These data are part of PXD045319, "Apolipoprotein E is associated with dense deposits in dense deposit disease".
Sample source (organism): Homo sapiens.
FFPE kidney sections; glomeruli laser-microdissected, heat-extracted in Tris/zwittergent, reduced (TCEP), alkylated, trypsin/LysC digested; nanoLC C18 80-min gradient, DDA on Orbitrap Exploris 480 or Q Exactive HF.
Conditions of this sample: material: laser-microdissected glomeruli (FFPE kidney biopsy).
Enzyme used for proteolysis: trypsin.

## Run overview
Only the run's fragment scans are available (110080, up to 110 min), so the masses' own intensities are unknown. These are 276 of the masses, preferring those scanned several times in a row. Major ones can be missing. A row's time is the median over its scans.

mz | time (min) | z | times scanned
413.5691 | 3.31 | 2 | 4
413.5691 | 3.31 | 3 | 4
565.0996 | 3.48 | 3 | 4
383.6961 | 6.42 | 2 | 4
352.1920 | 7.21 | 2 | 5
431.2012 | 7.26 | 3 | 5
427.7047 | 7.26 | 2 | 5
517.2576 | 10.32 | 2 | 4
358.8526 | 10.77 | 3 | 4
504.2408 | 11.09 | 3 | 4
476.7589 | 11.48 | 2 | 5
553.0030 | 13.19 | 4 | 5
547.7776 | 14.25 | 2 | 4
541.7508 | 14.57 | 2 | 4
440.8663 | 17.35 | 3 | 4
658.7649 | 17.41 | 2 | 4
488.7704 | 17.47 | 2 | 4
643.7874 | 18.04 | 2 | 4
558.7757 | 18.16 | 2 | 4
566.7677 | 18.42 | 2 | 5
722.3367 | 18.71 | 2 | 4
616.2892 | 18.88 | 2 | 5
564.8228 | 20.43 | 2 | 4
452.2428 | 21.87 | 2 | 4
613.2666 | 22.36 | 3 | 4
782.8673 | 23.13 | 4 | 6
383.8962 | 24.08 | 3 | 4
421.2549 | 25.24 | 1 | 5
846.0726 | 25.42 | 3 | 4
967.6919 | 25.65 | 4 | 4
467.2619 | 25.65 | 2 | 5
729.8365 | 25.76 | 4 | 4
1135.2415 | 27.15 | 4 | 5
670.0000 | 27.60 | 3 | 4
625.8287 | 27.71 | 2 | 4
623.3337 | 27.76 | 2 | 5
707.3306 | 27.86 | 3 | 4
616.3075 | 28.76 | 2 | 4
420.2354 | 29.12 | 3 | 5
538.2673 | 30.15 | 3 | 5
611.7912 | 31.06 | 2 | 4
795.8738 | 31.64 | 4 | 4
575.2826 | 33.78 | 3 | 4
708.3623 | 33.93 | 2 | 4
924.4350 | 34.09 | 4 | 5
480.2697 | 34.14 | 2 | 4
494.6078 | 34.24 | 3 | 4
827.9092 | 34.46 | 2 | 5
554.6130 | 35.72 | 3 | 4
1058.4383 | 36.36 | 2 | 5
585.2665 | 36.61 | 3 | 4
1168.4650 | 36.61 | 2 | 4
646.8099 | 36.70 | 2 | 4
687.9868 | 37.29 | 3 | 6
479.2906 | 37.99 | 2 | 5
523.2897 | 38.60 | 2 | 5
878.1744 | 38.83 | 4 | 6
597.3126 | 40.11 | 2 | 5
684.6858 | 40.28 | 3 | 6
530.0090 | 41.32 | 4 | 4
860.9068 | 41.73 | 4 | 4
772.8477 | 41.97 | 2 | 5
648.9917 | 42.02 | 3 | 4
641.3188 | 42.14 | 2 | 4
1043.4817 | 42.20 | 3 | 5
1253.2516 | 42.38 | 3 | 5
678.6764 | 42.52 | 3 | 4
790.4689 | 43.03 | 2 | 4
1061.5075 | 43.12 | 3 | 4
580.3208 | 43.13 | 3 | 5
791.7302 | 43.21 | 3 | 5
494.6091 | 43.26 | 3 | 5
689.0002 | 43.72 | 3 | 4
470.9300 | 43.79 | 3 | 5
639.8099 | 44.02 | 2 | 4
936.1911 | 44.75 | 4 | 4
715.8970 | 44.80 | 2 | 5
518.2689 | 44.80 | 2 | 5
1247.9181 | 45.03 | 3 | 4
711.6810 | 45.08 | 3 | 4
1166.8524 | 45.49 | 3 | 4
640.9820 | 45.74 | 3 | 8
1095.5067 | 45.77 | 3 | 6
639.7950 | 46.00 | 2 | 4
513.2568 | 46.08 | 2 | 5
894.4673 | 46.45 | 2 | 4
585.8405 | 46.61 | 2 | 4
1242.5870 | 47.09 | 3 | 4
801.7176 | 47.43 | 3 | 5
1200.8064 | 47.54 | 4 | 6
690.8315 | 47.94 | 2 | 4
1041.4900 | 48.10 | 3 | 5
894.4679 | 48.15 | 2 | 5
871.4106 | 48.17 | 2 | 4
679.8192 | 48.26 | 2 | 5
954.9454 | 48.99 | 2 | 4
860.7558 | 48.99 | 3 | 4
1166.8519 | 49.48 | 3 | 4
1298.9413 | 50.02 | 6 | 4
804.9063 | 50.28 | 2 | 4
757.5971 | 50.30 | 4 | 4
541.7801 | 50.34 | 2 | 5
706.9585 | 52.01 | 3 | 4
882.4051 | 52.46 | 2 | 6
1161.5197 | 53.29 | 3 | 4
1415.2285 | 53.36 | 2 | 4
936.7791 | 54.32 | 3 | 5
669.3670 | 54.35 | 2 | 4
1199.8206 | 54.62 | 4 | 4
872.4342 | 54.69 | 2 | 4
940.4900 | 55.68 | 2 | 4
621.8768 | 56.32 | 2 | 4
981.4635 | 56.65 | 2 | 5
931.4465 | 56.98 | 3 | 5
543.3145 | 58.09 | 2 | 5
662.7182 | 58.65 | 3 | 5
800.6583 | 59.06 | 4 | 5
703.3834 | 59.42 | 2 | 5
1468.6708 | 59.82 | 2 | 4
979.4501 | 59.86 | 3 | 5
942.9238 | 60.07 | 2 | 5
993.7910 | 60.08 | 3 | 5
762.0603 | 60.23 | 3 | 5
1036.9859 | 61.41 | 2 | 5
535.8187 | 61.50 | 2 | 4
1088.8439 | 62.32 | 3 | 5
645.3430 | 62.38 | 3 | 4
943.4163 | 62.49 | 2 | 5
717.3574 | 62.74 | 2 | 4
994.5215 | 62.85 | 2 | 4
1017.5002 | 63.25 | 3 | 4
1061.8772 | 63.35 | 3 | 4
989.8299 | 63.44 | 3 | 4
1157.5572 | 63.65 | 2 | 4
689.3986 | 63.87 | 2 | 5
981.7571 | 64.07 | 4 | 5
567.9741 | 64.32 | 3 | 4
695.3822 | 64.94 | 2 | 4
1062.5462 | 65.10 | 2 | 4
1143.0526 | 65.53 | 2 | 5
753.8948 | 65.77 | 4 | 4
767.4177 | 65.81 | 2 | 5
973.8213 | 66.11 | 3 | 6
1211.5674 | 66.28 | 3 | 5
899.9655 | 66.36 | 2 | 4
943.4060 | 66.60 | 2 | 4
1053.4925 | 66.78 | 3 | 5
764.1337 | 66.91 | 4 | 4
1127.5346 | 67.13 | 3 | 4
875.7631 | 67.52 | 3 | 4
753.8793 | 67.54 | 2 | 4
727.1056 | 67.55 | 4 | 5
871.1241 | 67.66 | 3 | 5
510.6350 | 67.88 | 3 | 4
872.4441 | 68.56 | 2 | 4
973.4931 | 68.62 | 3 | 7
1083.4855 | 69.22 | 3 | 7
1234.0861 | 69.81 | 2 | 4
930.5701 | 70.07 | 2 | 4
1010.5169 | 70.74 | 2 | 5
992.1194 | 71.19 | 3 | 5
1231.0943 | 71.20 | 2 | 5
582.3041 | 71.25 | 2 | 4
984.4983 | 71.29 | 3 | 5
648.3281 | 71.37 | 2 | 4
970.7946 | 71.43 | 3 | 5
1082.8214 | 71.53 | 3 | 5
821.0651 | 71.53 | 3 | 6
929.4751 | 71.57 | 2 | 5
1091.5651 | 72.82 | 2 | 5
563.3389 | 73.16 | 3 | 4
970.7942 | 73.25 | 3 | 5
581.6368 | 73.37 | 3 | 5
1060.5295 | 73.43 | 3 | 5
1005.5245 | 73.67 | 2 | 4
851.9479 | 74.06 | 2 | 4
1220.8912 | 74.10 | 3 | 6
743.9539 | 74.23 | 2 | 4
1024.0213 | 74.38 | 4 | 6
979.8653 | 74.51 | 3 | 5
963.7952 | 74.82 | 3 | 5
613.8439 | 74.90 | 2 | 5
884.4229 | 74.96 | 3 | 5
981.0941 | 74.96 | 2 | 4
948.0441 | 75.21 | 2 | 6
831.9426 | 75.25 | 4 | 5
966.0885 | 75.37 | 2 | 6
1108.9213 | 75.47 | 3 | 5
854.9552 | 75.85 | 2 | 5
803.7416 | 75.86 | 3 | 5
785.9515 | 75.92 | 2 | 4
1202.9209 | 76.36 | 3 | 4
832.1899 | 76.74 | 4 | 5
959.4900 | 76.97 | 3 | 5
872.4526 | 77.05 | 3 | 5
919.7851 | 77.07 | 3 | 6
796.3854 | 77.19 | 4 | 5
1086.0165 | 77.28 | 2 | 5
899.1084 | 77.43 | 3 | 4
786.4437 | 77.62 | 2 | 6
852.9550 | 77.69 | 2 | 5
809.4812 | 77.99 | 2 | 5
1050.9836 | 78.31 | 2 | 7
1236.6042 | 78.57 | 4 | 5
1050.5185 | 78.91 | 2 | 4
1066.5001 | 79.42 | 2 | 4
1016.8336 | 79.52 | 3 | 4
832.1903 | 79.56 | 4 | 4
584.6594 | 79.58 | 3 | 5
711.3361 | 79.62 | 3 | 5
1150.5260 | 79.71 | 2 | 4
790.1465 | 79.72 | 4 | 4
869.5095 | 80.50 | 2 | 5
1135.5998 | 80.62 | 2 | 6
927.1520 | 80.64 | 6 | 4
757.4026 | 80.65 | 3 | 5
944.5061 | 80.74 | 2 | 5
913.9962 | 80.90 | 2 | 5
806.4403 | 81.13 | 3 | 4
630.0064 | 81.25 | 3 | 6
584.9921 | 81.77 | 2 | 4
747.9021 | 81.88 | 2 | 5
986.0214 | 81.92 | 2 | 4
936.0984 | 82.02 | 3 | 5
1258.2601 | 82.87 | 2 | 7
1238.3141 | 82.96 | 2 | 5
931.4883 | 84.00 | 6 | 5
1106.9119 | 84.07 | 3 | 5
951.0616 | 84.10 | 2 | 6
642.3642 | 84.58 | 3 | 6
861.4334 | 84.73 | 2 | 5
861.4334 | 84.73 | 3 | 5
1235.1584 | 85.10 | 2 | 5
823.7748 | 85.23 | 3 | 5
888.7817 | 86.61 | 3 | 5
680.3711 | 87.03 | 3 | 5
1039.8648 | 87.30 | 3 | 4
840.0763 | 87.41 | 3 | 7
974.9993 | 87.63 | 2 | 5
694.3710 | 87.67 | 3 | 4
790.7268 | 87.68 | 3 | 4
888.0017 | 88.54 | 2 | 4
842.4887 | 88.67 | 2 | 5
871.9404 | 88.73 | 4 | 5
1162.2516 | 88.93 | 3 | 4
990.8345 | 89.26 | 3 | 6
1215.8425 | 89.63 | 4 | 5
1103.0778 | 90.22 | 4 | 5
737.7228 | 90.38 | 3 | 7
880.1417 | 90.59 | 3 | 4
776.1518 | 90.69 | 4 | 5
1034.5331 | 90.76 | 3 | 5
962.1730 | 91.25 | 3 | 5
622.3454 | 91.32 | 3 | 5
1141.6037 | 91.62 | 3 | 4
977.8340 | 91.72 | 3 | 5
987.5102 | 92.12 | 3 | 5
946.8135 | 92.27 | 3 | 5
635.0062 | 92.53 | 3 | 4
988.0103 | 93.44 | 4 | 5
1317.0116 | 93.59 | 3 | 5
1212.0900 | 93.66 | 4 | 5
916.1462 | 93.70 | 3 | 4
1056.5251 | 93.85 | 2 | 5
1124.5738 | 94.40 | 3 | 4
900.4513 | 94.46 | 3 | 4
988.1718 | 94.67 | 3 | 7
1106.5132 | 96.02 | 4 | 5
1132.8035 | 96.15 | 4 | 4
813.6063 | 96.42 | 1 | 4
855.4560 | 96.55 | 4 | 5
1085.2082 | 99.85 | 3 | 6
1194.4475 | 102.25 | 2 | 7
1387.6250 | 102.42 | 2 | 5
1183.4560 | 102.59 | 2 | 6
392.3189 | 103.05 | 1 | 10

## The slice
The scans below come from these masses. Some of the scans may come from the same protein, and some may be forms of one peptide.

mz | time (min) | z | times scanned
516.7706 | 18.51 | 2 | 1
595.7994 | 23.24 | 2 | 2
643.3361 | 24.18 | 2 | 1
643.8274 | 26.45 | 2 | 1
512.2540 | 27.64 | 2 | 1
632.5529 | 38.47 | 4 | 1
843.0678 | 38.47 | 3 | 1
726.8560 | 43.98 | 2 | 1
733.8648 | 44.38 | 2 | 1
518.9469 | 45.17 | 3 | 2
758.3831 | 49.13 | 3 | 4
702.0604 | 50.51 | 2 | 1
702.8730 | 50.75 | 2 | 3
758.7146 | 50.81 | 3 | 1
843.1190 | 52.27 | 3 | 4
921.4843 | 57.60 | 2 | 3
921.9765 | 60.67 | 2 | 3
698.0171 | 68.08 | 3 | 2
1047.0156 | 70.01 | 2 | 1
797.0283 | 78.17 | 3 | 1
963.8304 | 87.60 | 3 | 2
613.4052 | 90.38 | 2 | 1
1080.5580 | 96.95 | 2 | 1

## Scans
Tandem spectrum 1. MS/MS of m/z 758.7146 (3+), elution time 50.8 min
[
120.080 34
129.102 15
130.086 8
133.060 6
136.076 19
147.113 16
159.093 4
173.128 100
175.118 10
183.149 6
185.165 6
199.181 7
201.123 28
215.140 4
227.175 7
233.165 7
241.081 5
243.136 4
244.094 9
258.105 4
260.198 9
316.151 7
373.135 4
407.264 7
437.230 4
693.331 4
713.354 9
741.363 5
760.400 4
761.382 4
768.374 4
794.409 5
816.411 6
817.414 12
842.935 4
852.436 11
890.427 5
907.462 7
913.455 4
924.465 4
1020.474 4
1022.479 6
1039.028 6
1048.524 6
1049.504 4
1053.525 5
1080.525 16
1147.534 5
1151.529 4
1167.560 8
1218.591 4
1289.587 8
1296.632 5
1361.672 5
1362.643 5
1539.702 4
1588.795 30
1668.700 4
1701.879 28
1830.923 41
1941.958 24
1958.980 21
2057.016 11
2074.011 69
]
Likeliest peptide: SLDQEIARPLEN[Deamidated]ENQEFLK
Probability correct: 0.95
Close rivals: n/a
Protein: Nestin (NES, P48681)
Fragment matches: {"imm. F": 120.080, "y1-H2O+": 129.102, "y1-NH3+": 130.086, "y1+": 147.113, "a2+": 173.128, "b2+": 201.123, "internal EI-CO": 215.140, "internal EI": 243.136, "internal DQ": 244.094, "y2+": 260.198, "b3+": 316.151, "internal DQE": 373.135, "y3+": 407.264, "y6-H2O+": 760.400, "y6-NH3+": 761.382, "y14-NH3++": 842.935, "y7-NH3+": 890.427, "y8+": 1022.479, "y9+": 1151.529, "y13+": 1588.795, "y14+": 1701.879, "y15+": 1830.923, "y16-NH3+": 1941.958, "y16+": 1958.980, "y17+": 2074.011}

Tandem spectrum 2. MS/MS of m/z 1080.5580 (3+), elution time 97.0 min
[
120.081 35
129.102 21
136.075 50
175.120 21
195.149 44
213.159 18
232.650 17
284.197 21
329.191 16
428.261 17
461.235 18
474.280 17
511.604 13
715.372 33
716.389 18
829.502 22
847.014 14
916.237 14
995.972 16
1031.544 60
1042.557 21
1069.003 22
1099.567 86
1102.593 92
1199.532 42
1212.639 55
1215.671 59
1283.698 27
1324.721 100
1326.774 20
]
Likeliest peptide: FFFQMC[Carbamidomethyl]QPIPSYLIALAIGDLVSAEVGPR
Probability correct: 0.90
Close rivals: n/a
Protein: Aminopeptidase B (RNPEP, Q9H4A4)
Fragment matches: {"imm. F": 120.081, "imm. Y": 136.075, "y1+": 175.120, "y3+": 329.191, "y4+": 428.261, "internal IPSY": 461.235, "y7+": 715.372, "y10+": 1042.557, "y11+": 1099.567, "b9+": 1199.532, "y12+": 1212.639, "y13+": 1283.698}

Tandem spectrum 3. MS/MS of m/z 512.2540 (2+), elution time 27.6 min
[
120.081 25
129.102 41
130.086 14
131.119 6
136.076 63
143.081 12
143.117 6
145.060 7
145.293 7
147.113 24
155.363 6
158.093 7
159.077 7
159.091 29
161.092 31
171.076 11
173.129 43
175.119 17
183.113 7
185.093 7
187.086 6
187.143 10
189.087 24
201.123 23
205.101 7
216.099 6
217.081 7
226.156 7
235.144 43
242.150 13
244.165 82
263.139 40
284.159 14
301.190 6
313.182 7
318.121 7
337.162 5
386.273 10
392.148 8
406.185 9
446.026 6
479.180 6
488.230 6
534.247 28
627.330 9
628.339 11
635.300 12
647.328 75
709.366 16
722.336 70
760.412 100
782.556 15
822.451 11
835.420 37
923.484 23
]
Likeliest peptide: TSLSFQ[Deamidated]DPK
Probability correct: 0.95
Close rivals: n/a
Protein: Nestin (NES, P48681)
Fragment matches: {"imm. F": 120.081, "y1-H2O+": 129.102, "y1-NH3+": 130.086, "y1+": 147.113, "a2+": 161.092, "b2-H2O+": 171.076, "b2+": 189.087, "y2-H2O+": 226.156, "y2+": 244.165, "b3-H2O+": 284.159, "internal FQ[Deamidated]D": 392.148, "internal SFQ[Deamidated]D": 479.180, "y4+": 488.230, "y5+": 635.300, "y6+": 722.336, "y7+": 835.420}

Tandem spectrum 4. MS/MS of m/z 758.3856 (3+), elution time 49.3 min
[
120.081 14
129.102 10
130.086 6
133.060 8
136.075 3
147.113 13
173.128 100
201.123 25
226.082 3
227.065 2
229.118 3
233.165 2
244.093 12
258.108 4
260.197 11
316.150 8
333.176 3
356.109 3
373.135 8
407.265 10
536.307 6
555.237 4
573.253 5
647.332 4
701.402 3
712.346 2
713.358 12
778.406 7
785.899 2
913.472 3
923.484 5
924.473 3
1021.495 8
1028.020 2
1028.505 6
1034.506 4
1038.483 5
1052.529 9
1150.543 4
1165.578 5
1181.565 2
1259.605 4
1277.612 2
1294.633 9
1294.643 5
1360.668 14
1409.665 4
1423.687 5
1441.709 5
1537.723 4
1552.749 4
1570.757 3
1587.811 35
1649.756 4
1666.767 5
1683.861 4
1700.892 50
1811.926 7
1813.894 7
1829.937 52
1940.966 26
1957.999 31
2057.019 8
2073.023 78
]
Against scan 1, the neutral mass is about 0.99 Da lighter. Recurring here: scan 1's b2+, b3+, y1+, y2+ and y3+. Moved by the same mass: scan 1's y8+ to 1021.495, y9+ to 1150.543, y13+ to 1587.811, y14+ to 1700.892, y15+ to 1829.937.
Likeliest peptide: SLDQEIARPLENENQEFLK
Probability correct: 0.99
Close rivals: n/a
Protein: Nestin (NES, P48681)
Fragment matches: {"imm. F": 120.081, "y1-H2O+": 129.102, "y1-NH3+": 130.086, "y1+": 147.113, "a2+": 173.128, "b2+": 201.123, "internal LD": 229.118, "internal DQ": 244.093, "internal QE": 258.108, "y2+": 260.197, "b3+": 316.150, "internal DQE": 373.135, "y3+": 407.265, "y4+": 536.307, "b5-H2O+": 555.237, "b5+": 573.253, "y6+": 778.406, "y13-NH3++": 785.899, "b8+": 913.472, "y8+": 1021.495, "y17-NH3++": 1028.505, "y9+": 1150.543, "y11+": 1360.668, "y13+": 1587.811, "y14-NH3+": 1683.861, "y14+": 1700.892, "y15-H2O+": 1811.926, "y15+": 1829.937, "y16-NH3+": 1940.966, "y16+": 1957.999, "y17+": 2073.023}

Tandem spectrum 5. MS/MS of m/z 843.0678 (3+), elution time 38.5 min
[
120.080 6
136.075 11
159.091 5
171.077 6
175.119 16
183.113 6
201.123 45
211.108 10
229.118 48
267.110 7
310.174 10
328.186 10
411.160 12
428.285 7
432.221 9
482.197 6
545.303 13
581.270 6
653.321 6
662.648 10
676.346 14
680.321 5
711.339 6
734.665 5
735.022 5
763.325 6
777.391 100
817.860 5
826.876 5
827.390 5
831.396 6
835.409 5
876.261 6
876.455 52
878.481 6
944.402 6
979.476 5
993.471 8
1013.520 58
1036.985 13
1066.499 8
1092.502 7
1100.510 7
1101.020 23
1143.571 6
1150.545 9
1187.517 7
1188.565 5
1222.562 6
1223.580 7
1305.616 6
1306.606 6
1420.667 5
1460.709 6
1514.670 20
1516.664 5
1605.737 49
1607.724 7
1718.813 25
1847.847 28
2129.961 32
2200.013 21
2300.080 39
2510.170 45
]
Likeliest peptide: EVVAGSHELGQDYEHVTMLQER
Probability correct: 0.99
Close rivals: n/a
Protein: Spectrin beta chain, non-erythrocytic 1 (SPTBN1, Q01082)
Fragment matches: {"imm. Y": 136.075, "y1+": 175.119, "a2+": 201.123, "b2-H2O+": 211.108, "b2+": 229.118, "internal HE": 267.110, "b3-H2O+": 310.174, "b3+": 328.186, "internal GSHE": 411.160, "y3+": 432.221, "y4+": 545.303, "y10++": 653.321, "y5+": 676.346, "y6+": 777.391, "b15-NH3++": 817.860, "y7+": 876.455, "b10+": 979.476, "y8+": 1013.520, "y19++": 1100.510, "b12+": 1222.562, "y10+": 1305.616, "y11+": 1420.667, "b14+": 1514.670, "y13+": 1605.737, "y14+": 1718.813, "y15+": 1847.847, "y19+": 2200.013}

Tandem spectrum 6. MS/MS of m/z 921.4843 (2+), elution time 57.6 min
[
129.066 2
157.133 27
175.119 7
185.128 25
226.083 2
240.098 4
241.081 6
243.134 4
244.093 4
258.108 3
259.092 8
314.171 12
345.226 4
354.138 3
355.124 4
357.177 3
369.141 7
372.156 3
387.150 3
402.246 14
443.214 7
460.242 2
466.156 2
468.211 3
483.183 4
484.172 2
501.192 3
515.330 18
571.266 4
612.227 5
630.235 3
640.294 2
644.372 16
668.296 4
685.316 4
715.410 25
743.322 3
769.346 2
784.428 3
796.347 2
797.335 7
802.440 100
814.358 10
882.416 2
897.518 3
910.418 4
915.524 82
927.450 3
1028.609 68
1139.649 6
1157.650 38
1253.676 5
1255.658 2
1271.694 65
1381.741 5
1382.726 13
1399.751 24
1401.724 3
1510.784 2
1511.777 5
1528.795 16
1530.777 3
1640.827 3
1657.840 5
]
Likeliest peptide: ALEEQNELLSAELGGLR
Probability correct: 0.99
Close rivals: n/a
Protein: Nestin (NES, P48681)
Fragment matches: {"a2+": 157.133, "y1+": 175.119, "b2+": 185.128, "internal NE-H2O": 226.083, "internal EQ-H2O": 240.098, "internal EE-H2O": 241.081, "internal LE": 243.134, "internal NE": 244.093, "internal EQ": 258.108, "internal EE": 259.092, "b3+": 314.171, "y3+": 345.226, "internal NEL": 357.177, "internal EEQ-H2O": 369.141, "internal EEQ": 387.150, "y4+": 402.246, "b4+": 443.214, "internal EEQN": 501.192, "y5+": 515.330, "b5+": 571.266, "y6+": 644.372, "b6+": 685.316, "y7+": 715.410, "y8-H2O+": 784.428, "b7-H2O+": 796.347, "b7-NH3+": 797.335, "y8+": 802.440, "b7+": 814.358, "y9-H2O+": 897.518, "b8-NH3+": 910.418, "y9+": 915.524, "y10+": 1028.609, "y11-H2O+": 1139.649, "y11+": 1157.650, "y12-H2O+": 1253.676, "y12+": 1271.694, "y13-H2O+": 1381.741, "y13-NH3+": 1382.726, "y13+": 1399.751, "y14-H2O+": 1510.784, "y14-NH3+": 1511.777, "y14+": 1528.795, "y15+": 1657.840}

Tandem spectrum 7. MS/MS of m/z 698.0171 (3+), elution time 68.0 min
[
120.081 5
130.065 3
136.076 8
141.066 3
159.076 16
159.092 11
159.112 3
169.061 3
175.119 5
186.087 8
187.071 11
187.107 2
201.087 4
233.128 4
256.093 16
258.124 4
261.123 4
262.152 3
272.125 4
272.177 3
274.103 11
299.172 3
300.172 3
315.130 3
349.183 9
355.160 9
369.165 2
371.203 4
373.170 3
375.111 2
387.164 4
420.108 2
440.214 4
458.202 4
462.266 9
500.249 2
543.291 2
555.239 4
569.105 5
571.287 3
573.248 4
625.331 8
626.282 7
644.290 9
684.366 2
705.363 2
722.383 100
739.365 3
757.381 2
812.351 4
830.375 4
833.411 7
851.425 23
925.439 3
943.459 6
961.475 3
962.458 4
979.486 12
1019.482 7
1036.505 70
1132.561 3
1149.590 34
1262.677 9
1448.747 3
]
Likeliest peptide: DASVAEAWLLGQEPYLSSR
Probability correct: 0.99
Close rivals: n/a
Protein: Spectrin beta chain, non-erythrocytic 1 (SPTBN1, Q01082)
Fragment matches: {"imm. Y": 136.076, "a2+": 159.076, "imm. W": 159.092, "internal SV-CO": 159.112, "b2-H2O+": 169.061, "y1+": 175.119, "internal GQ": 186.087, "b2+": 187.071, "internal SV": 187.107, "internal AE": 201.087, "internal PY-CO": 233.128, "b3-H2O+": 256.093, "internal AW": 258.124, "internal PY": 261.123, "y2+": 262.152, "internal AEA": 272.125, "internal WL-CO": 272.177, "b3+": 274.103, "internal LGQ": 299.172, "internal WL": 300.172, "internal GQE": 315.130, "y3+": 349.183, "b4-H2O+": 355.160, "b4+": 373.170, "internal EAW": 387.164, "internal AEAW": 458.202, "y4+": 462.266, "internal EAWL": 500.249, "b6-H2O+": 555.239, "b6+": 573.248, "y5+": 625.331, "b7-H2O+": 626.282, "b7+": 644.290, "y6-NH3+": 705.363, "y6+": 722.383, "b8-H2O+": 812.351, "b8+": 830.375, "y7-H2O+": 833.411, "y7+": 851.425, "b9-H2O+": 925.439, "b9+": 943.459, "y8-H2O+": 961.475, "y8-NH3+": 962.458, "y8+": 979.486, "y9-NH3+": 1019.482, "y9+": 1036.505, "y10-NH3+": 1132.561, "y10+": 1149.590, "y11+": 1262.677, "y12+": 1448.747}

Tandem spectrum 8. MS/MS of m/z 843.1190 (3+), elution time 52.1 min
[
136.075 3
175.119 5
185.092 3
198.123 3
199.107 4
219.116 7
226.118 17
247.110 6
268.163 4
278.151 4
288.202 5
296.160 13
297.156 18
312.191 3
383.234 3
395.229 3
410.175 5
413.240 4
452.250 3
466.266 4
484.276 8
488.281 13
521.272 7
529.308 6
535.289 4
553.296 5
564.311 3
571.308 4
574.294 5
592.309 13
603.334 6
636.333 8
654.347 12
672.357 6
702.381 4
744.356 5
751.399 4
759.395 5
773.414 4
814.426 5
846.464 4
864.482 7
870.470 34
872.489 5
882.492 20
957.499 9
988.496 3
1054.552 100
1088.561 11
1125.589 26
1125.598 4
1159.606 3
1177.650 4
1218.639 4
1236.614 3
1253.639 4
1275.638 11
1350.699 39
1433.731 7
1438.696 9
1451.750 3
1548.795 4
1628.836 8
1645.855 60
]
Likeliest peptide: TPTLASTPIPPTPQAPSPAVDAEIR
Probability correct: 0.98
Close rivals: n/a
Protein: Nestin (NES, P48681)
Fragment matches: {"y1+": 175.119, "internal PS": 185.092, "internal PQ-CO": 198.123, "b2+": 199.107, "internal PQ": 226.118, "internal PAV": 268.163, "internal PPT-H2O": 278.151, "y2+": 288.202, "internal PPT": 296.160, "internal PQA": 297.156, "internal PTL": 312.191, "b4-H2O+": 395.229, "b4+": 413.240, "internal PSPAV": 452.250, "b5-H2O+": 466.266, "b5+": 484.276, "y4+": 488.281, "internal PPTPQ": 521.272, "b6-H2O+": 553.296, "b6+": 571.308, "internal PPTPQA": 592.309, "b7-H2O+": 654.347, "b7+": 672.357, "y6+": 702.381, "b8-H2O+": 751.399, "y7+": 773.414, "y16-H2O++": 814.426, "b9-H2O+": 864.482, "y8+": 870.470, "b9+": 882.492, "y9+": 957.499, "y10+": 1054.552, "y11+": 1125.589, "b12+": 1177.650, "y12-NH3+": 1236.614, "y12+": 1253.639, "y13+": 1350.699, "y14-H2O+": 1433.731, "y14+": 1451.750, "y15+": 1548.795, "y16-NH3+": 1628.836, "y16+": 1645.855}
Looks chimeric with: M[Oxidation]VYWTDITEPSIGR (2+, m/z 842.41): b2+ 247.110, b3+ 410.175, y5+ 529.308, y7+ 759.395, y10+ 1088.561

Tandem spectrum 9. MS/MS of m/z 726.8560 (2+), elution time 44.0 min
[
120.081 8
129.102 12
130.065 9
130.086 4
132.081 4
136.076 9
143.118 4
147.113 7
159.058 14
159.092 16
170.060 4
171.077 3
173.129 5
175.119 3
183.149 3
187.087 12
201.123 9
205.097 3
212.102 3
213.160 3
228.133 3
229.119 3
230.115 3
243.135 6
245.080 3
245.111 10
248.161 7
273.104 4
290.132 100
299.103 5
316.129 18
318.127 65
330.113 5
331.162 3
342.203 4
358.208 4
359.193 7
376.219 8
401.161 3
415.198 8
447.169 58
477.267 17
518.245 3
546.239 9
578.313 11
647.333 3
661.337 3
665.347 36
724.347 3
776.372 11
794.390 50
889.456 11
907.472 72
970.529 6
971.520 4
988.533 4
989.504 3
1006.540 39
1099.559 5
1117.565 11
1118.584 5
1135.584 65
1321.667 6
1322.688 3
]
Likeliest peptide: MWEVLESTTQTK
Probability correct: 0.99
Close rivals: n/a
Protein: Spectrin beta chain, non-erythrocytic 1 (SPTBN1, Q01082)
Fragment matches: {"y1-H2O+": 129.102, "y1-NH3+": 130.086, "y1+": 147.113, "imm. W": 159.092, "internal EV-CO": 201.123, "internal TQ-H2O": 212.102, "internal VL": 213.160, "internal EV": 229.119, "internal TQ": 230.115, "internal LE": 243.135, "y2+": 248.161, "a2+": 290.132, "internal WE": 316.129, "b2+": 318.127, "internal TTQ": 331.162, "internal EVL": 342.203, "y3-H2O+": 358.208, "y3-NH3+": 359.193, "y3+": 376.219, "internal WEV": 415.198, "b3+": 447.169, "y4+": 477.267, "a4+": 518.245, "b4+": 546.239, "y5+": 578.313, "y6-H2O+": 647.333, "y11++": 661.337, "y6+": 665.347, "y7-H2O+": 776.372, "y7+": 794.390, "y8-H2O+": 889.456, "y8+": 907.472, "y9-H2O+": 988.533, "y9+": 1006.540, "y10-H2O+": 1117.565, "y10+": 1135.584, "y11+": 1321.667}

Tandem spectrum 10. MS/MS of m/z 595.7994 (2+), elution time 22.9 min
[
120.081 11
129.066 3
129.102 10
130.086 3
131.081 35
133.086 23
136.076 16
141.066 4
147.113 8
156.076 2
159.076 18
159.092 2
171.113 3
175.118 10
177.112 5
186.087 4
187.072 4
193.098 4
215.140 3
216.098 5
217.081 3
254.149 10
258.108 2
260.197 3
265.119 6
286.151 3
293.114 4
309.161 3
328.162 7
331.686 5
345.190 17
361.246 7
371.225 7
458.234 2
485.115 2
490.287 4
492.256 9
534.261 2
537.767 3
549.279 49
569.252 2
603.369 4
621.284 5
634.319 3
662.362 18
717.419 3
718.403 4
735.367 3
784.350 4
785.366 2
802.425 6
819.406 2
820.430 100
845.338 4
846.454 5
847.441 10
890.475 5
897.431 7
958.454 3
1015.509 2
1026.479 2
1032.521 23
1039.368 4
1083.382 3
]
Likeliest peptide: SAGQEN[Deamidated]LETLK
Probability correct: 0.90
Close rivals: SAGQ[Deamidated]ENLETLK (0.10)
Protein: Nestin (NES, P48681)
Fragment matches for the first candidate: {"y1-H2O+": 129.102, "y1-NH3+": 130.086, "a2+": 131.081, "b2-H2O+": 141.066, "y1+": 147.113, "b2+": 159.076, "b3+": 216.098, "y2+": 260.197, "y3+": 361.246, "y4+": 490.287, "y5+": 603.369, "y6+": 718.403, "y7+": 847.441, "b10-H2O+": 1026.479, "y9+": 1032.521}

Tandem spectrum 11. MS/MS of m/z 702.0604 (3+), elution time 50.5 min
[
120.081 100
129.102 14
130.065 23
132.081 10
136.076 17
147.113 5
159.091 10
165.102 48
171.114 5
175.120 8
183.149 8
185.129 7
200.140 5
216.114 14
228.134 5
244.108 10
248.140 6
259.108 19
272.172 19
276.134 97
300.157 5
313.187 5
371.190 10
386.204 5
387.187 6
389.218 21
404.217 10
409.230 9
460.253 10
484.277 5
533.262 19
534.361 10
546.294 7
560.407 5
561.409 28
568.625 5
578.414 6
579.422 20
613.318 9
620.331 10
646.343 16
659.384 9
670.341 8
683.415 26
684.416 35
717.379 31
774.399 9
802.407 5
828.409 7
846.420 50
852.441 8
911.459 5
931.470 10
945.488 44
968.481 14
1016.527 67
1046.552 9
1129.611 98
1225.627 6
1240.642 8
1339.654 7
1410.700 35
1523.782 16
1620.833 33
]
Likeliest peptide: LRATEKFQLAVEALEQEK selected as M+1
Probability correct: 0.90
Close rivals: n/a
Protein: Nestin (NES, P48681)
Fragment matches: {"imm. F": 120.081, "y1-H2O+": 129.102, "y1+": 147.113, "internal AVE": 300.157, "internal QLA": 313.187, "y3-H2O+": 386.204, "y3-NH3+": 387.187, "internal FQL": 389.218, "y3+": 404.217, "internal FQLA": 460.253, "y4+": 533.262, "y11-H2O++": 620.331, "y5+": 646.343, "y6+": 717.379, "y7-H2O+": 828.409, "y7+": 846.420, "y8+": 945.488, "y9+": 1016.527, "y10+": 1129.611, "y11-NH3+": 1240.642}

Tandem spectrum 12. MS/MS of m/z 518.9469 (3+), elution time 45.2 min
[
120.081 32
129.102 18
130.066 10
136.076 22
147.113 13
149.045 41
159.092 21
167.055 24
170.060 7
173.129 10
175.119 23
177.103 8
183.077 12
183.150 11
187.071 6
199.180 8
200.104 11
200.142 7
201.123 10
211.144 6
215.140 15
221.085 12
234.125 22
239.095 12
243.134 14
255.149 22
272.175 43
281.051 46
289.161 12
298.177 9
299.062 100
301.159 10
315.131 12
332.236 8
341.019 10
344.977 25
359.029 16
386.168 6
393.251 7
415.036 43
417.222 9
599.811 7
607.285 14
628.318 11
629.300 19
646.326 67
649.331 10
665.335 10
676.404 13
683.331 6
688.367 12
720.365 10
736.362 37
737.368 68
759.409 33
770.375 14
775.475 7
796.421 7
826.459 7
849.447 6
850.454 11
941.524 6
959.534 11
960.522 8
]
Likeliest peptide: AQDAPLSLLQTQGGR
Probability correct: 0.99
Close rivals: n/a
Protein: Nestin (NES, P48681)
Fragment matches: {"y1+": 175.119, "b2-NH3+": 183.077, "b2+": 200.104, "y3+": 289.161, "internal PLS": 298.177, "b3+": 315.131, "b4+": 386.168, "y4+": 417.222, "y6-H2O+": 628.318, "y6-NH3+": 629.300, "y6+": 646.326, "b7-H2O+": 665.335, "b7+": 683.331, "y7+": 759.409, "b8+": 796.421, "y9-H2O+": 941.524, "y9+": 959.534}

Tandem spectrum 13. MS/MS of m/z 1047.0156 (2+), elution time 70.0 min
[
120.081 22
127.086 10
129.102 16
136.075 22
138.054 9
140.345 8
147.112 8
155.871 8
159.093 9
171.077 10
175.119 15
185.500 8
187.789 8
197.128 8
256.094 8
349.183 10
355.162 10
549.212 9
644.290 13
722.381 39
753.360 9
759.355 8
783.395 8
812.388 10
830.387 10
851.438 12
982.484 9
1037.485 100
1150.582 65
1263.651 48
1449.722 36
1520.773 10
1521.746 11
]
Relative to scan 7, the neutral mass is about 0.99 Da heavier. The peaks in common include scan 7's b7+, y1+, y3+, y6+ and y7+. Moved by the same mass: scan 7's y9+ to 1037.485, y10+ to 1150.582, y11+ to 1263.651, y12+ to 1449.722.
Likeliest peptide: DASVAEAWLLGQ[Deamidated]EPYLSSR
Probability correct: 0.95
Close rivals: n/a
Protein: Spectrin beta chain, non-erythrocytic 1 (SPTBN1, Q01082)
Fragment matches: {"imm. Y": 136.075, "imm. W": 159.093, "y1+": 175.119, "b3-H2O+": 256.094, "y3+": 349.183, "b4-H2O+": 355.162, "b7+": 644.290, "y6+": 722.381, "y7+": 851.438, "y9+": 1037.485, "y10+": 1150.582, "y11+": 1263.651, "y12+": 1449.722, "y13+": 1520.773}

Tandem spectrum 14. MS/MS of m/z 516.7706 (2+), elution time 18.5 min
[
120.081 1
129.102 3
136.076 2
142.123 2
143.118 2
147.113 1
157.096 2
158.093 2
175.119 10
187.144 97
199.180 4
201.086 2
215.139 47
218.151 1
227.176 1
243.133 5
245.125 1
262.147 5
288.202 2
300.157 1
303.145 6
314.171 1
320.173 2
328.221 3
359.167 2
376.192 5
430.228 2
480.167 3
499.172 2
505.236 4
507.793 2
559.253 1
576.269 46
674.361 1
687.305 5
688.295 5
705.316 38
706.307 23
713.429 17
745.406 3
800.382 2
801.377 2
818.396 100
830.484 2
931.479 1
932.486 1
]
Likeliest peptide: TLLEAENSR
Probability correct: 0.99
Close rivals: n/a
Protein: Nestin (NES, P48681)
Fragment matches: {"y1-NH3+": 158.093, "y1+": 175.119, "a2+": 187.144, "internal LL-CO": 199.180, "internal EA": 201.086, "b2+": 215.139, "internal LL": 227.176, "internal LE": 243.133, "y2-NH3+": 245.125, "y2+": 262.147, "internal LEA": 314.171, "b3+": 328.221, "y3-NH3+": 359.167, "y3+": 376.192, "y4+": 505.236, "y5-NH3+": 559.253, "y5+": 576.269, "y6-H2O+": 687.305, "y6-NH3+": 688.295, "y6+": 705.316, "y7-H2O+": 800.382, "y7-NH3+": 801.377, "y7+": 818.396, "y8+": 931.479, "y8+ isotope": 932.486}

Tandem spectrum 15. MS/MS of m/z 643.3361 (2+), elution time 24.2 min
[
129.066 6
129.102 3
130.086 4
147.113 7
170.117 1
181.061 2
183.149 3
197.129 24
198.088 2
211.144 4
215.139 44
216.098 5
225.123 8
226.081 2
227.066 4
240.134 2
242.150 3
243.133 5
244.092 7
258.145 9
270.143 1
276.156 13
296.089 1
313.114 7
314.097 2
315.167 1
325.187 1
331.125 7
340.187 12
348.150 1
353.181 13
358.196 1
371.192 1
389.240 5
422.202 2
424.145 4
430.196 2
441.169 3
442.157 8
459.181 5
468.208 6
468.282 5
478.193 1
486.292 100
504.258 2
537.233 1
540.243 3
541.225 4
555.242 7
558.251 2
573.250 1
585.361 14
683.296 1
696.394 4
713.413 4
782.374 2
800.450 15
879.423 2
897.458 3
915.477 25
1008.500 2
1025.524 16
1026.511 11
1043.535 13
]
Likeliest peptide: EIQDSQVPLEK
Probability correct: 0.99
Close rivals: n/a
Protein: Nestin (NES, P48681)
Fragment matches: {"y1-H2O+": 129.102, "y1-NH3+": 130.086, "y1+": 147.113, "internal PL-CO": 183.149, "internal VP": 197.129, "internal SQ-H2O": 198.088, "internal PL": 211.144, "a2+": 215.139, "internal SQ": 216.098, "b2-H2O+": 225.123, "internal IQ": 242.150, "b2+": 243.133, "internal QD": 244.092, "y2-H2O+": 258.145, "y2+": 276.156, "internal QDS-H2O": 313.114, "internal SQV": 315.167, "internal QVP": 325.187, "internal QDS": 331.125, "internal PLE": 340.187, "b3-H2O+": 353.181, "b3+": 371.192, "y3+": 389.240, "internal DSQV": 430.196, "internal QDSQ": 459.181, "b4-H2O+": 468.208, "y4-H2O+": 468.282, "y4+": 486.292, "b5-H2O+": 555.242, "b5+": 573.250, "y5+": 585.361, "b6-H2O+": 683.296, "y6-NH3+": 696.394, "y6+": 713.413, "b7-H2O+": 782.374, "y7+": 800.450, "b8-H2O+": 879.423, "y8+": 915.477, "y9-H2O+": 1025.524, "y9-NH3+": 1026.511, "y9+": 1043.535}

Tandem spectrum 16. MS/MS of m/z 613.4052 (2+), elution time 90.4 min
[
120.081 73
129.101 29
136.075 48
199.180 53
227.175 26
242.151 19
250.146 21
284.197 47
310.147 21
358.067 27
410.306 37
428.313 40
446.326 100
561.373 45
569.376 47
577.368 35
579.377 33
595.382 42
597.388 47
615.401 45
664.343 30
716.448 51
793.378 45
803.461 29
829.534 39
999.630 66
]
Likeliest peptide: LLGLLFPLLAR
Probability correct: 0.95
Close rivals: n/a
Protein: Importin-4 (IPO4, Q8TEX9)
Fragment matches: {"imm. F": 120.081, "a2+": 199.180, "b2+": 227.175, "b3+": 284.197, "y5+": 569.376, "y6+": 716.448, "y7+": 829.534, "y9+": 999.630}

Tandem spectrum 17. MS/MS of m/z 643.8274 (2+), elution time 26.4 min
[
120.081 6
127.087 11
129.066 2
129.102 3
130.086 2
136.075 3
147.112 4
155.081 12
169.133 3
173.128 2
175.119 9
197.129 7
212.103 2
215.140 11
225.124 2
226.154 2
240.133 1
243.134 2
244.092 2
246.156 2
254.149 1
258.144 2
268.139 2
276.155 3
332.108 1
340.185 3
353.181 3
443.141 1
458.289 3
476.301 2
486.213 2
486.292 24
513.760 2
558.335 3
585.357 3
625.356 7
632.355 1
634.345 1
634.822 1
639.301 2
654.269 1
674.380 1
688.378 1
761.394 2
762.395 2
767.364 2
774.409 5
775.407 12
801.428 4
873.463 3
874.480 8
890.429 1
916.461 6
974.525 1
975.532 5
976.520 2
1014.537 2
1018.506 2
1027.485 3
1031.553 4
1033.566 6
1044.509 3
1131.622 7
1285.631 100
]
Against scan 15, this peptide measures about 0.98 Da heavier. The peaks in common include scan 15's b2+, y1+, y2+, y4+ and y5+. Shifted by that mass: that scan's y7+ to 801.428, y8+ to 916.461, y9+ to 1044.509.
Likeliest peptide: EIQDSQ[Deamidated]VPLEK
Probability correct: 0.98
Close rivals: n/a
Protein: Nestin (NES, P48681)
Fragment matches: {"y1-H2O+": 129.102, "y1-NH3+": 130.086, "y1+": 147.112, "a2+": 215.140, "b2-H2O+": 225.124, "b2+": 243.134, "y2-H2O+": 258.144, "y2+": 276.155, "internal DSQ[Deamidated]": 332.108, "internal PLE": 340.185, "b3-H2O+": 353.181, "b4+": 486.213, "y4+": 486.292, "y9-H2O++": 513.760, "y5+": 585.357, "precursor-H2O++": 634.822, "y7+": 801.428, "y8+": 916.461, "y9-NH3+": 1027.485, "y9+": 1044.509}

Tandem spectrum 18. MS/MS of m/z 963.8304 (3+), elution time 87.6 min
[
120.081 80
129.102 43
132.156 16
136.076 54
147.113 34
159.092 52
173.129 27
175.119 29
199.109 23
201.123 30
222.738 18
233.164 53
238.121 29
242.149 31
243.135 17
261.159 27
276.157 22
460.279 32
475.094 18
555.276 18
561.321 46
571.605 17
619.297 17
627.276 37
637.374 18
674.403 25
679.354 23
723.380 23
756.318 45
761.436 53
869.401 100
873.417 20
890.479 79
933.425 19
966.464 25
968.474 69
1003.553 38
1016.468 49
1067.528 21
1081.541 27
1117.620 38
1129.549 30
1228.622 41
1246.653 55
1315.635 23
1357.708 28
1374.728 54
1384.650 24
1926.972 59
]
Likeliest peptide: LFPGTENQELVSSLQENLESLTALEK
Probability correct: 0.99
Close rivals: n/a
Protein: Nestin (NES, P48681)
Fragment matches: {"imm. F": 120.081, "y1-H2O+": 129.102, "y1+": 147.113, "internal SL-CO": 173.129, "internal SL": 201.123, "a2+": 233.164, "internal LQ": 242.149, "internal EL": 243.135, "b2+": 261.159, "y2+": 276.157, "y4+": 460.279, "y5+": 561.321, "internal PGTENQ": 627.276, "y6+": 674.403, "y12-NH3++": 679.354, "y7+": 761.436, "b8-H2O+": 869.401, "y8+": 890.479, "y9+": 1003.553, "b9+": 1016.468, "y10+": 1117.620, "b10+": 1129.549, "b11+": 1228.622, "y11+": 1246.653, "b12+": 1315.635, "y12-NH3+": 1357.708, "y12+": 1374.728, "b13-H2O+": 1384.650}

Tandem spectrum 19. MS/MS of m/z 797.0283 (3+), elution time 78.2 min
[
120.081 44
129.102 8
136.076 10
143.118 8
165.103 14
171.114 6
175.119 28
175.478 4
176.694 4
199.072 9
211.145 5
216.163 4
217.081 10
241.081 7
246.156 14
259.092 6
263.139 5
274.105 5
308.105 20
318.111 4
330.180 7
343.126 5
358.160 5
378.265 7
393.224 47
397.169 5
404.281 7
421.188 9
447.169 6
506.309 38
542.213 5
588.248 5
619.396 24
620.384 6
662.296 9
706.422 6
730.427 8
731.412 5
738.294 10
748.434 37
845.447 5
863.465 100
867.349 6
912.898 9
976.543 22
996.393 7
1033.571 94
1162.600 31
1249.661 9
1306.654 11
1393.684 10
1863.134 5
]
Likeliest peptide: FC[Carbamidomethyl]LEGMEESGSEGLDELIFAR
Probability correct: 0.99
Close rivals: n/a
Protein: Cytosolic non-specific dipeptidase (CNDP2, Q96KP4)
Fragment matches: {"imm. F": 120.081, "internal GL-CO": 143.118, "internal GL": 171.114, "y1+": 175.119, "internal ES-H2O": 199.072, "internal ES": 217.081, "internal EE-H2O": 241.081, "y2+": 246.156, "internal EE": 259.092, "internal ESG": 274.105, "b2+": 308.105, "internal EGM": 318.111, "internal LDE": 358.160, "y3+": 393.224, "b3+": 421.188, "y4+": 506.309, "y5+": 619.396, "y6-H2O+": 730.427, "y6-NH3+": 731.412, "b6+": 738.294, "y6+": 748.434, "y7-H2O+": 845.447, "y7+": 863.465, "b7+": 867.349, "y8+": 976.543, "b8+": 996.393, "y9+": 1033.571, "y10+": 1162.600, "y11+": 1249.661, "y12+": 1306.654, "y13+": 1393.684}

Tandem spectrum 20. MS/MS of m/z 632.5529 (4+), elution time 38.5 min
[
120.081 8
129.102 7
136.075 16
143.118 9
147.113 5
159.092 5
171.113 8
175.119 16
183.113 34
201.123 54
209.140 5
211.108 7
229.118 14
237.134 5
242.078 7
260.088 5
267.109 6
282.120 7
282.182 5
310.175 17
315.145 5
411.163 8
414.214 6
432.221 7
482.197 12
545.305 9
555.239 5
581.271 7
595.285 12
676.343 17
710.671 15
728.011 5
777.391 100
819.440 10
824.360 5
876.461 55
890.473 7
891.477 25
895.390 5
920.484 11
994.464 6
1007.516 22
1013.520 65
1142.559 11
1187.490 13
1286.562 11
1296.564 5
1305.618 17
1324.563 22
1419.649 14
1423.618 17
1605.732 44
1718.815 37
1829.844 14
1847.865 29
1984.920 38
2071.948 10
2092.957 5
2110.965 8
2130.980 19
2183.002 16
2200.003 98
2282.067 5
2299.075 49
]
The same neutral mass as scan 5, in a different charge state and at about the same time. The peaks in common include scan 5's y6+, y7+, y8+, y10+, y13+, y14+, y15+ and y19+.
Likeliest peptide: EVVAGSHELGQDYEHVTMLQER
Probability correct: 0.99
Close rivals: n/a
Protein: Spectrin beta chain, non-erythrocytic 1 (SPTBN1, Q01082)
Fragment matches: {"imm. Y": 136.075, "internal VA-CO": 143.118, "internal VA": 171.113, "y1+": 175.119, "a2+": 201.123, "internal HV-CO": 209.140, "b2-H2O+": 211.108, "b2+": 229.118, "internal HV": 237.134, "internal HE": 267.109, "internal GSH": 282.120, "b3-H2O+": 310.175, "internal GSHE": 411.163, "y3-H2O+": 414.214, "y3+": 432.221, "y4+": 545.305, "y5+": 676.343, "y6+": 777.391, "y7+": 876.461, "y8+": 1013.520, "y9+": 1142.559, "y10+": 1305.618, "y13+": 1605.732, "y14+": 1718.815, "y15-H2O+": 1829.844, "y15+": 1847.865, "y16+": 1984.920, "y17+": 2071.948, "y18-H2O+": 2110.965, "y19+": 2200.003, "y20-NH3+": 2282.067, "y20+": 2299.075}

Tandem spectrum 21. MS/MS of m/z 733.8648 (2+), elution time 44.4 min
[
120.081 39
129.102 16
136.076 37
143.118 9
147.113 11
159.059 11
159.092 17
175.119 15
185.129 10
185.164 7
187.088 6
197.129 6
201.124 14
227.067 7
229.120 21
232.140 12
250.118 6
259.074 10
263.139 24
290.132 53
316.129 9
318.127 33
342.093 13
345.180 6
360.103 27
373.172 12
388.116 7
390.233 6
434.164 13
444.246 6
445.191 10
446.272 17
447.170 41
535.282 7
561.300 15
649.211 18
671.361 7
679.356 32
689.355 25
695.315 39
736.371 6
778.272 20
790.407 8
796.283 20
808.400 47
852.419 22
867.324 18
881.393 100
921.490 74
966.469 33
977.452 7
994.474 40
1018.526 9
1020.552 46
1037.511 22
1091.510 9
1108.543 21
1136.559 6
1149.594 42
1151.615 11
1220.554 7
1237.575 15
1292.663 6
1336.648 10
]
Likeliest peptide: MWEVLESTTQTK[Methyl]
Probability correct: 0.20
Close rivals: MWEVLE[Methyl]STTQTK (0.05)
Protein: Spectrin beta chain, non-erythrocytic 1 (SPTBN1, Q01082), if the peptide is right
Fragment matches for the first candidate: {"y1-H2O+": 143.118, "imm. W": 159.092, "a2+": 290.132, "b2+": 318.127, "y3+": 390.233, "b3+": 447.170, "y6+": 679.356, "y7+": 808.400, "y8+": 921.490, "y9+": 1020.552, "y10+": 1149.594}

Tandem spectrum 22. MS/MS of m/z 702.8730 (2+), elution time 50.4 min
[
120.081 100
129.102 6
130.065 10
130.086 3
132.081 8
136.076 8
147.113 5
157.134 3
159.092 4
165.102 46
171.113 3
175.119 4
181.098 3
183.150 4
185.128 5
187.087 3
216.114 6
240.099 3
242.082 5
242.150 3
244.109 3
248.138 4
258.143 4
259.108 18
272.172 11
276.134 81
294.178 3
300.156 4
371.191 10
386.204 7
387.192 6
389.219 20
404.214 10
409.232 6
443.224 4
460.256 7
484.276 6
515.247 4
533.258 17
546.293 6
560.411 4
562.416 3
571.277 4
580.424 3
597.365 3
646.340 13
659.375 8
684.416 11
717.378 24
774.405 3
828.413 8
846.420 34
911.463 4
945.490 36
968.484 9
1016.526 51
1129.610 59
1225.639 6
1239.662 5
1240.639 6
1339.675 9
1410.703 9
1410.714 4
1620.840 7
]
Likeliest peptide: FQLAVEALEQEK
Probability correct: 0.99
Close rivals: n/a
Protein: Nestin (NES, P48681)
Fragment matches: {"imm. F": 120.081, "y1-H2O+": 129.102, "y1-NH3+": 130.086, "y1+": 147.113, "internal LA-CO": 157.134, "internal AV": 171.113, "internal LA": 185.128, "internal QL": 242.150, "a2+": 248.138, "y2-H2O+": 258.143, "b2-NH3+": 259.108, "b2+": 276.134, "internal AVE": 300.156, "internal LEQ": 371.191, "y3-H2O+": 386.204, "y3-NH3+": 387.192, "b3+": 389.219, "y3+": 404.214, "b4+": 460.256, "y4-H2O+": 515.247, "y4+": 533.258, "y5+": 646.340, "y6+": 717.378, "y7-H2O+": 828.413, "y7+": 846.420, "y8+": 945.490, "y9+": 1016.526, "y11-H2O+": 1239.662}

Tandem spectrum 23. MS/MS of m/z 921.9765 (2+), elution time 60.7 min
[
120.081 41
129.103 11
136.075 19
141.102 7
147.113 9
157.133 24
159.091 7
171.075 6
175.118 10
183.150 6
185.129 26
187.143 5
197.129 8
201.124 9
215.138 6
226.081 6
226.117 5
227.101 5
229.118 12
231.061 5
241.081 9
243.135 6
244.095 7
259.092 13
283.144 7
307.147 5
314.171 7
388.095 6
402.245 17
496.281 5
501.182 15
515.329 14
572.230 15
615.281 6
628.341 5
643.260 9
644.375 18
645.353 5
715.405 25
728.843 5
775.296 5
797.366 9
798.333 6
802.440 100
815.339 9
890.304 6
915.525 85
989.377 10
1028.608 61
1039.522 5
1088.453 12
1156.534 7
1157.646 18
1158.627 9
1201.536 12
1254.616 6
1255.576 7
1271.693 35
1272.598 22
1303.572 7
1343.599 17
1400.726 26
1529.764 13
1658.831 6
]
Compared with scan 6, the neutral mass is about 0.98 Da heavier. Shared peaks include that scan's y5+, y6+, y7+, y8+, y9+, y10+, y11+ and y12+. Shifted by that mass: that scan's b7+ to 815.339, y13+ to 1400.726, y14+ to 1529.764, y15+ to 1658.831.
Likeliest peptide: ALEEQ[Deamidated]NELLSAELGGLR
Probability correct: 0.98
Close rivals: n/a
Protein: Nestin (NES, P48681)
Fragment matches: {"a2+": 157.133, "y1+": 175.118, "b2+": 185.129, "internal LS": 201.124, "internal LE-CO": 215.138, "internal EE-H2O": 241.081, "internal LE": 243.135, "internal Q[Deamidated]N": 244.095, "internal EE": 259.092, "b3+": 314.171, "y4+": 402.245, "y5+": 515.329, "y6+": 644.375, "y7+": 715.405, "y8+": 802.440, "b7+": 815.339, "y9+": 915.525, "y10+": 1028.608, "y11+": 1157.646, "y12+": 1271.693, "y13+": 1400.726, "y14+": 1529.764, "y15+": 1658.831}

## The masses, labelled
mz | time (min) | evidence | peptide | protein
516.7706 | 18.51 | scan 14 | TLLEAENSR | NES
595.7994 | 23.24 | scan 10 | SAGQEN[Deamidated]LETLK (site uncertain) | NES
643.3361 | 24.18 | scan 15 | EIQDSQVPLEK | NES
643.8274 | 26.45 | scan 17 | EIQDSQ[Deamidated]VPLEK | NES
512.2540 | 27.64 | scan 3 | TSLSFQ[Deamidated]DPK | NES
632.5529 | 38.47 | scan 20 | EVVAGSHELGQDYEHVTMLQER | SPTBN1
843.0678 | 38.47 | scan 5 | EVVAGSHELGQDYEHVTMLQER | SPTBN1
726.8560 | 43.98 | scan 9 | MWEVLESTTQTK | SPTBN1
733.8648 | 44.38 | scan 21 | MWEVLESTTQTK[Methyl] (only a guess) | SPTBN1, if the peptide is right
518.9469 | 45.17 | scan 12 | AQDAPLSLLQTQGGR | NES
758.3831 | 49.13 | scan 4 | SLDQEIARPLENENQEFLK | NES
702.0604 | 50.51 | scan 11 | LRATEKFQLAVEALEQEK selected as M+1 | NES
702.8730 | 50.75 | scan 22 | FQLAVEALEQEK | NES
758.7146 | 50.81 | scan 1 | SLDQEIARPLEN[Deamidated]ENQEFLK | NES
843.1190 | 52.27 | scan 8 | TPTLASTPIPPTPQAPSPAVDAEIR | NES
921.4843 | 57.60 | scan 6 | ALEEQNELLSAELGGLR | NES
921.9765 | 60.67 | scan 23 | ALEEQ[Deamidated]NELLSAELGGLR | NES
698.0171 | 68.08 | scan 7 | DASVAEAWLLGQEPYLSSR | SPTBN1
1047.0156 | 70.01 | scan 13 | DASVAEAWLLGQ[Deamidated]EPYLSSR | SPTBN1
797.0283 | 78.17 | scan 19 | FC[Carbamidomethyl]LEGMEESGSEGLDELIFAR | CNDP2
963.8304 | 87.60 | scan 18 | LFPGTENQELVSSLQENLESLTALEK | NES
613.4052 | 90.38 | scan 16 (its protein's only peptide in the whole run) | LLGLLFPLLAR | IPO4 (rests on one peptide)
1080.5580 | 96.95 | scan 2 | FFFQMC[Carbamidomethyl]QPIPSYLIALAIGDLVSAEVGPR | RNPEP

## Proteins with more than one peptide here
- Scans 1, 3, 4, 6, 8, 10, 11, 12, 14, 15, 17, 18, 22 and 23: 11 peptides of Nestin (NES, P48681). These scans cover residues 28-44, 254-271, 304-312, 322-330, 382-421, 533-543, 647-672, 790-808 and 831-841 of its 1621 residues.
- Scans 5, 7, 9, 13 and 20: 3 peptides of Spectrin beta chain, non-erythrocytic 1 (SPTBN1, Q01082). These scans cover residues 1361-1372, 1718-1739 and 2025-2043 of its 2364 residues. Scan 21 may belong here too.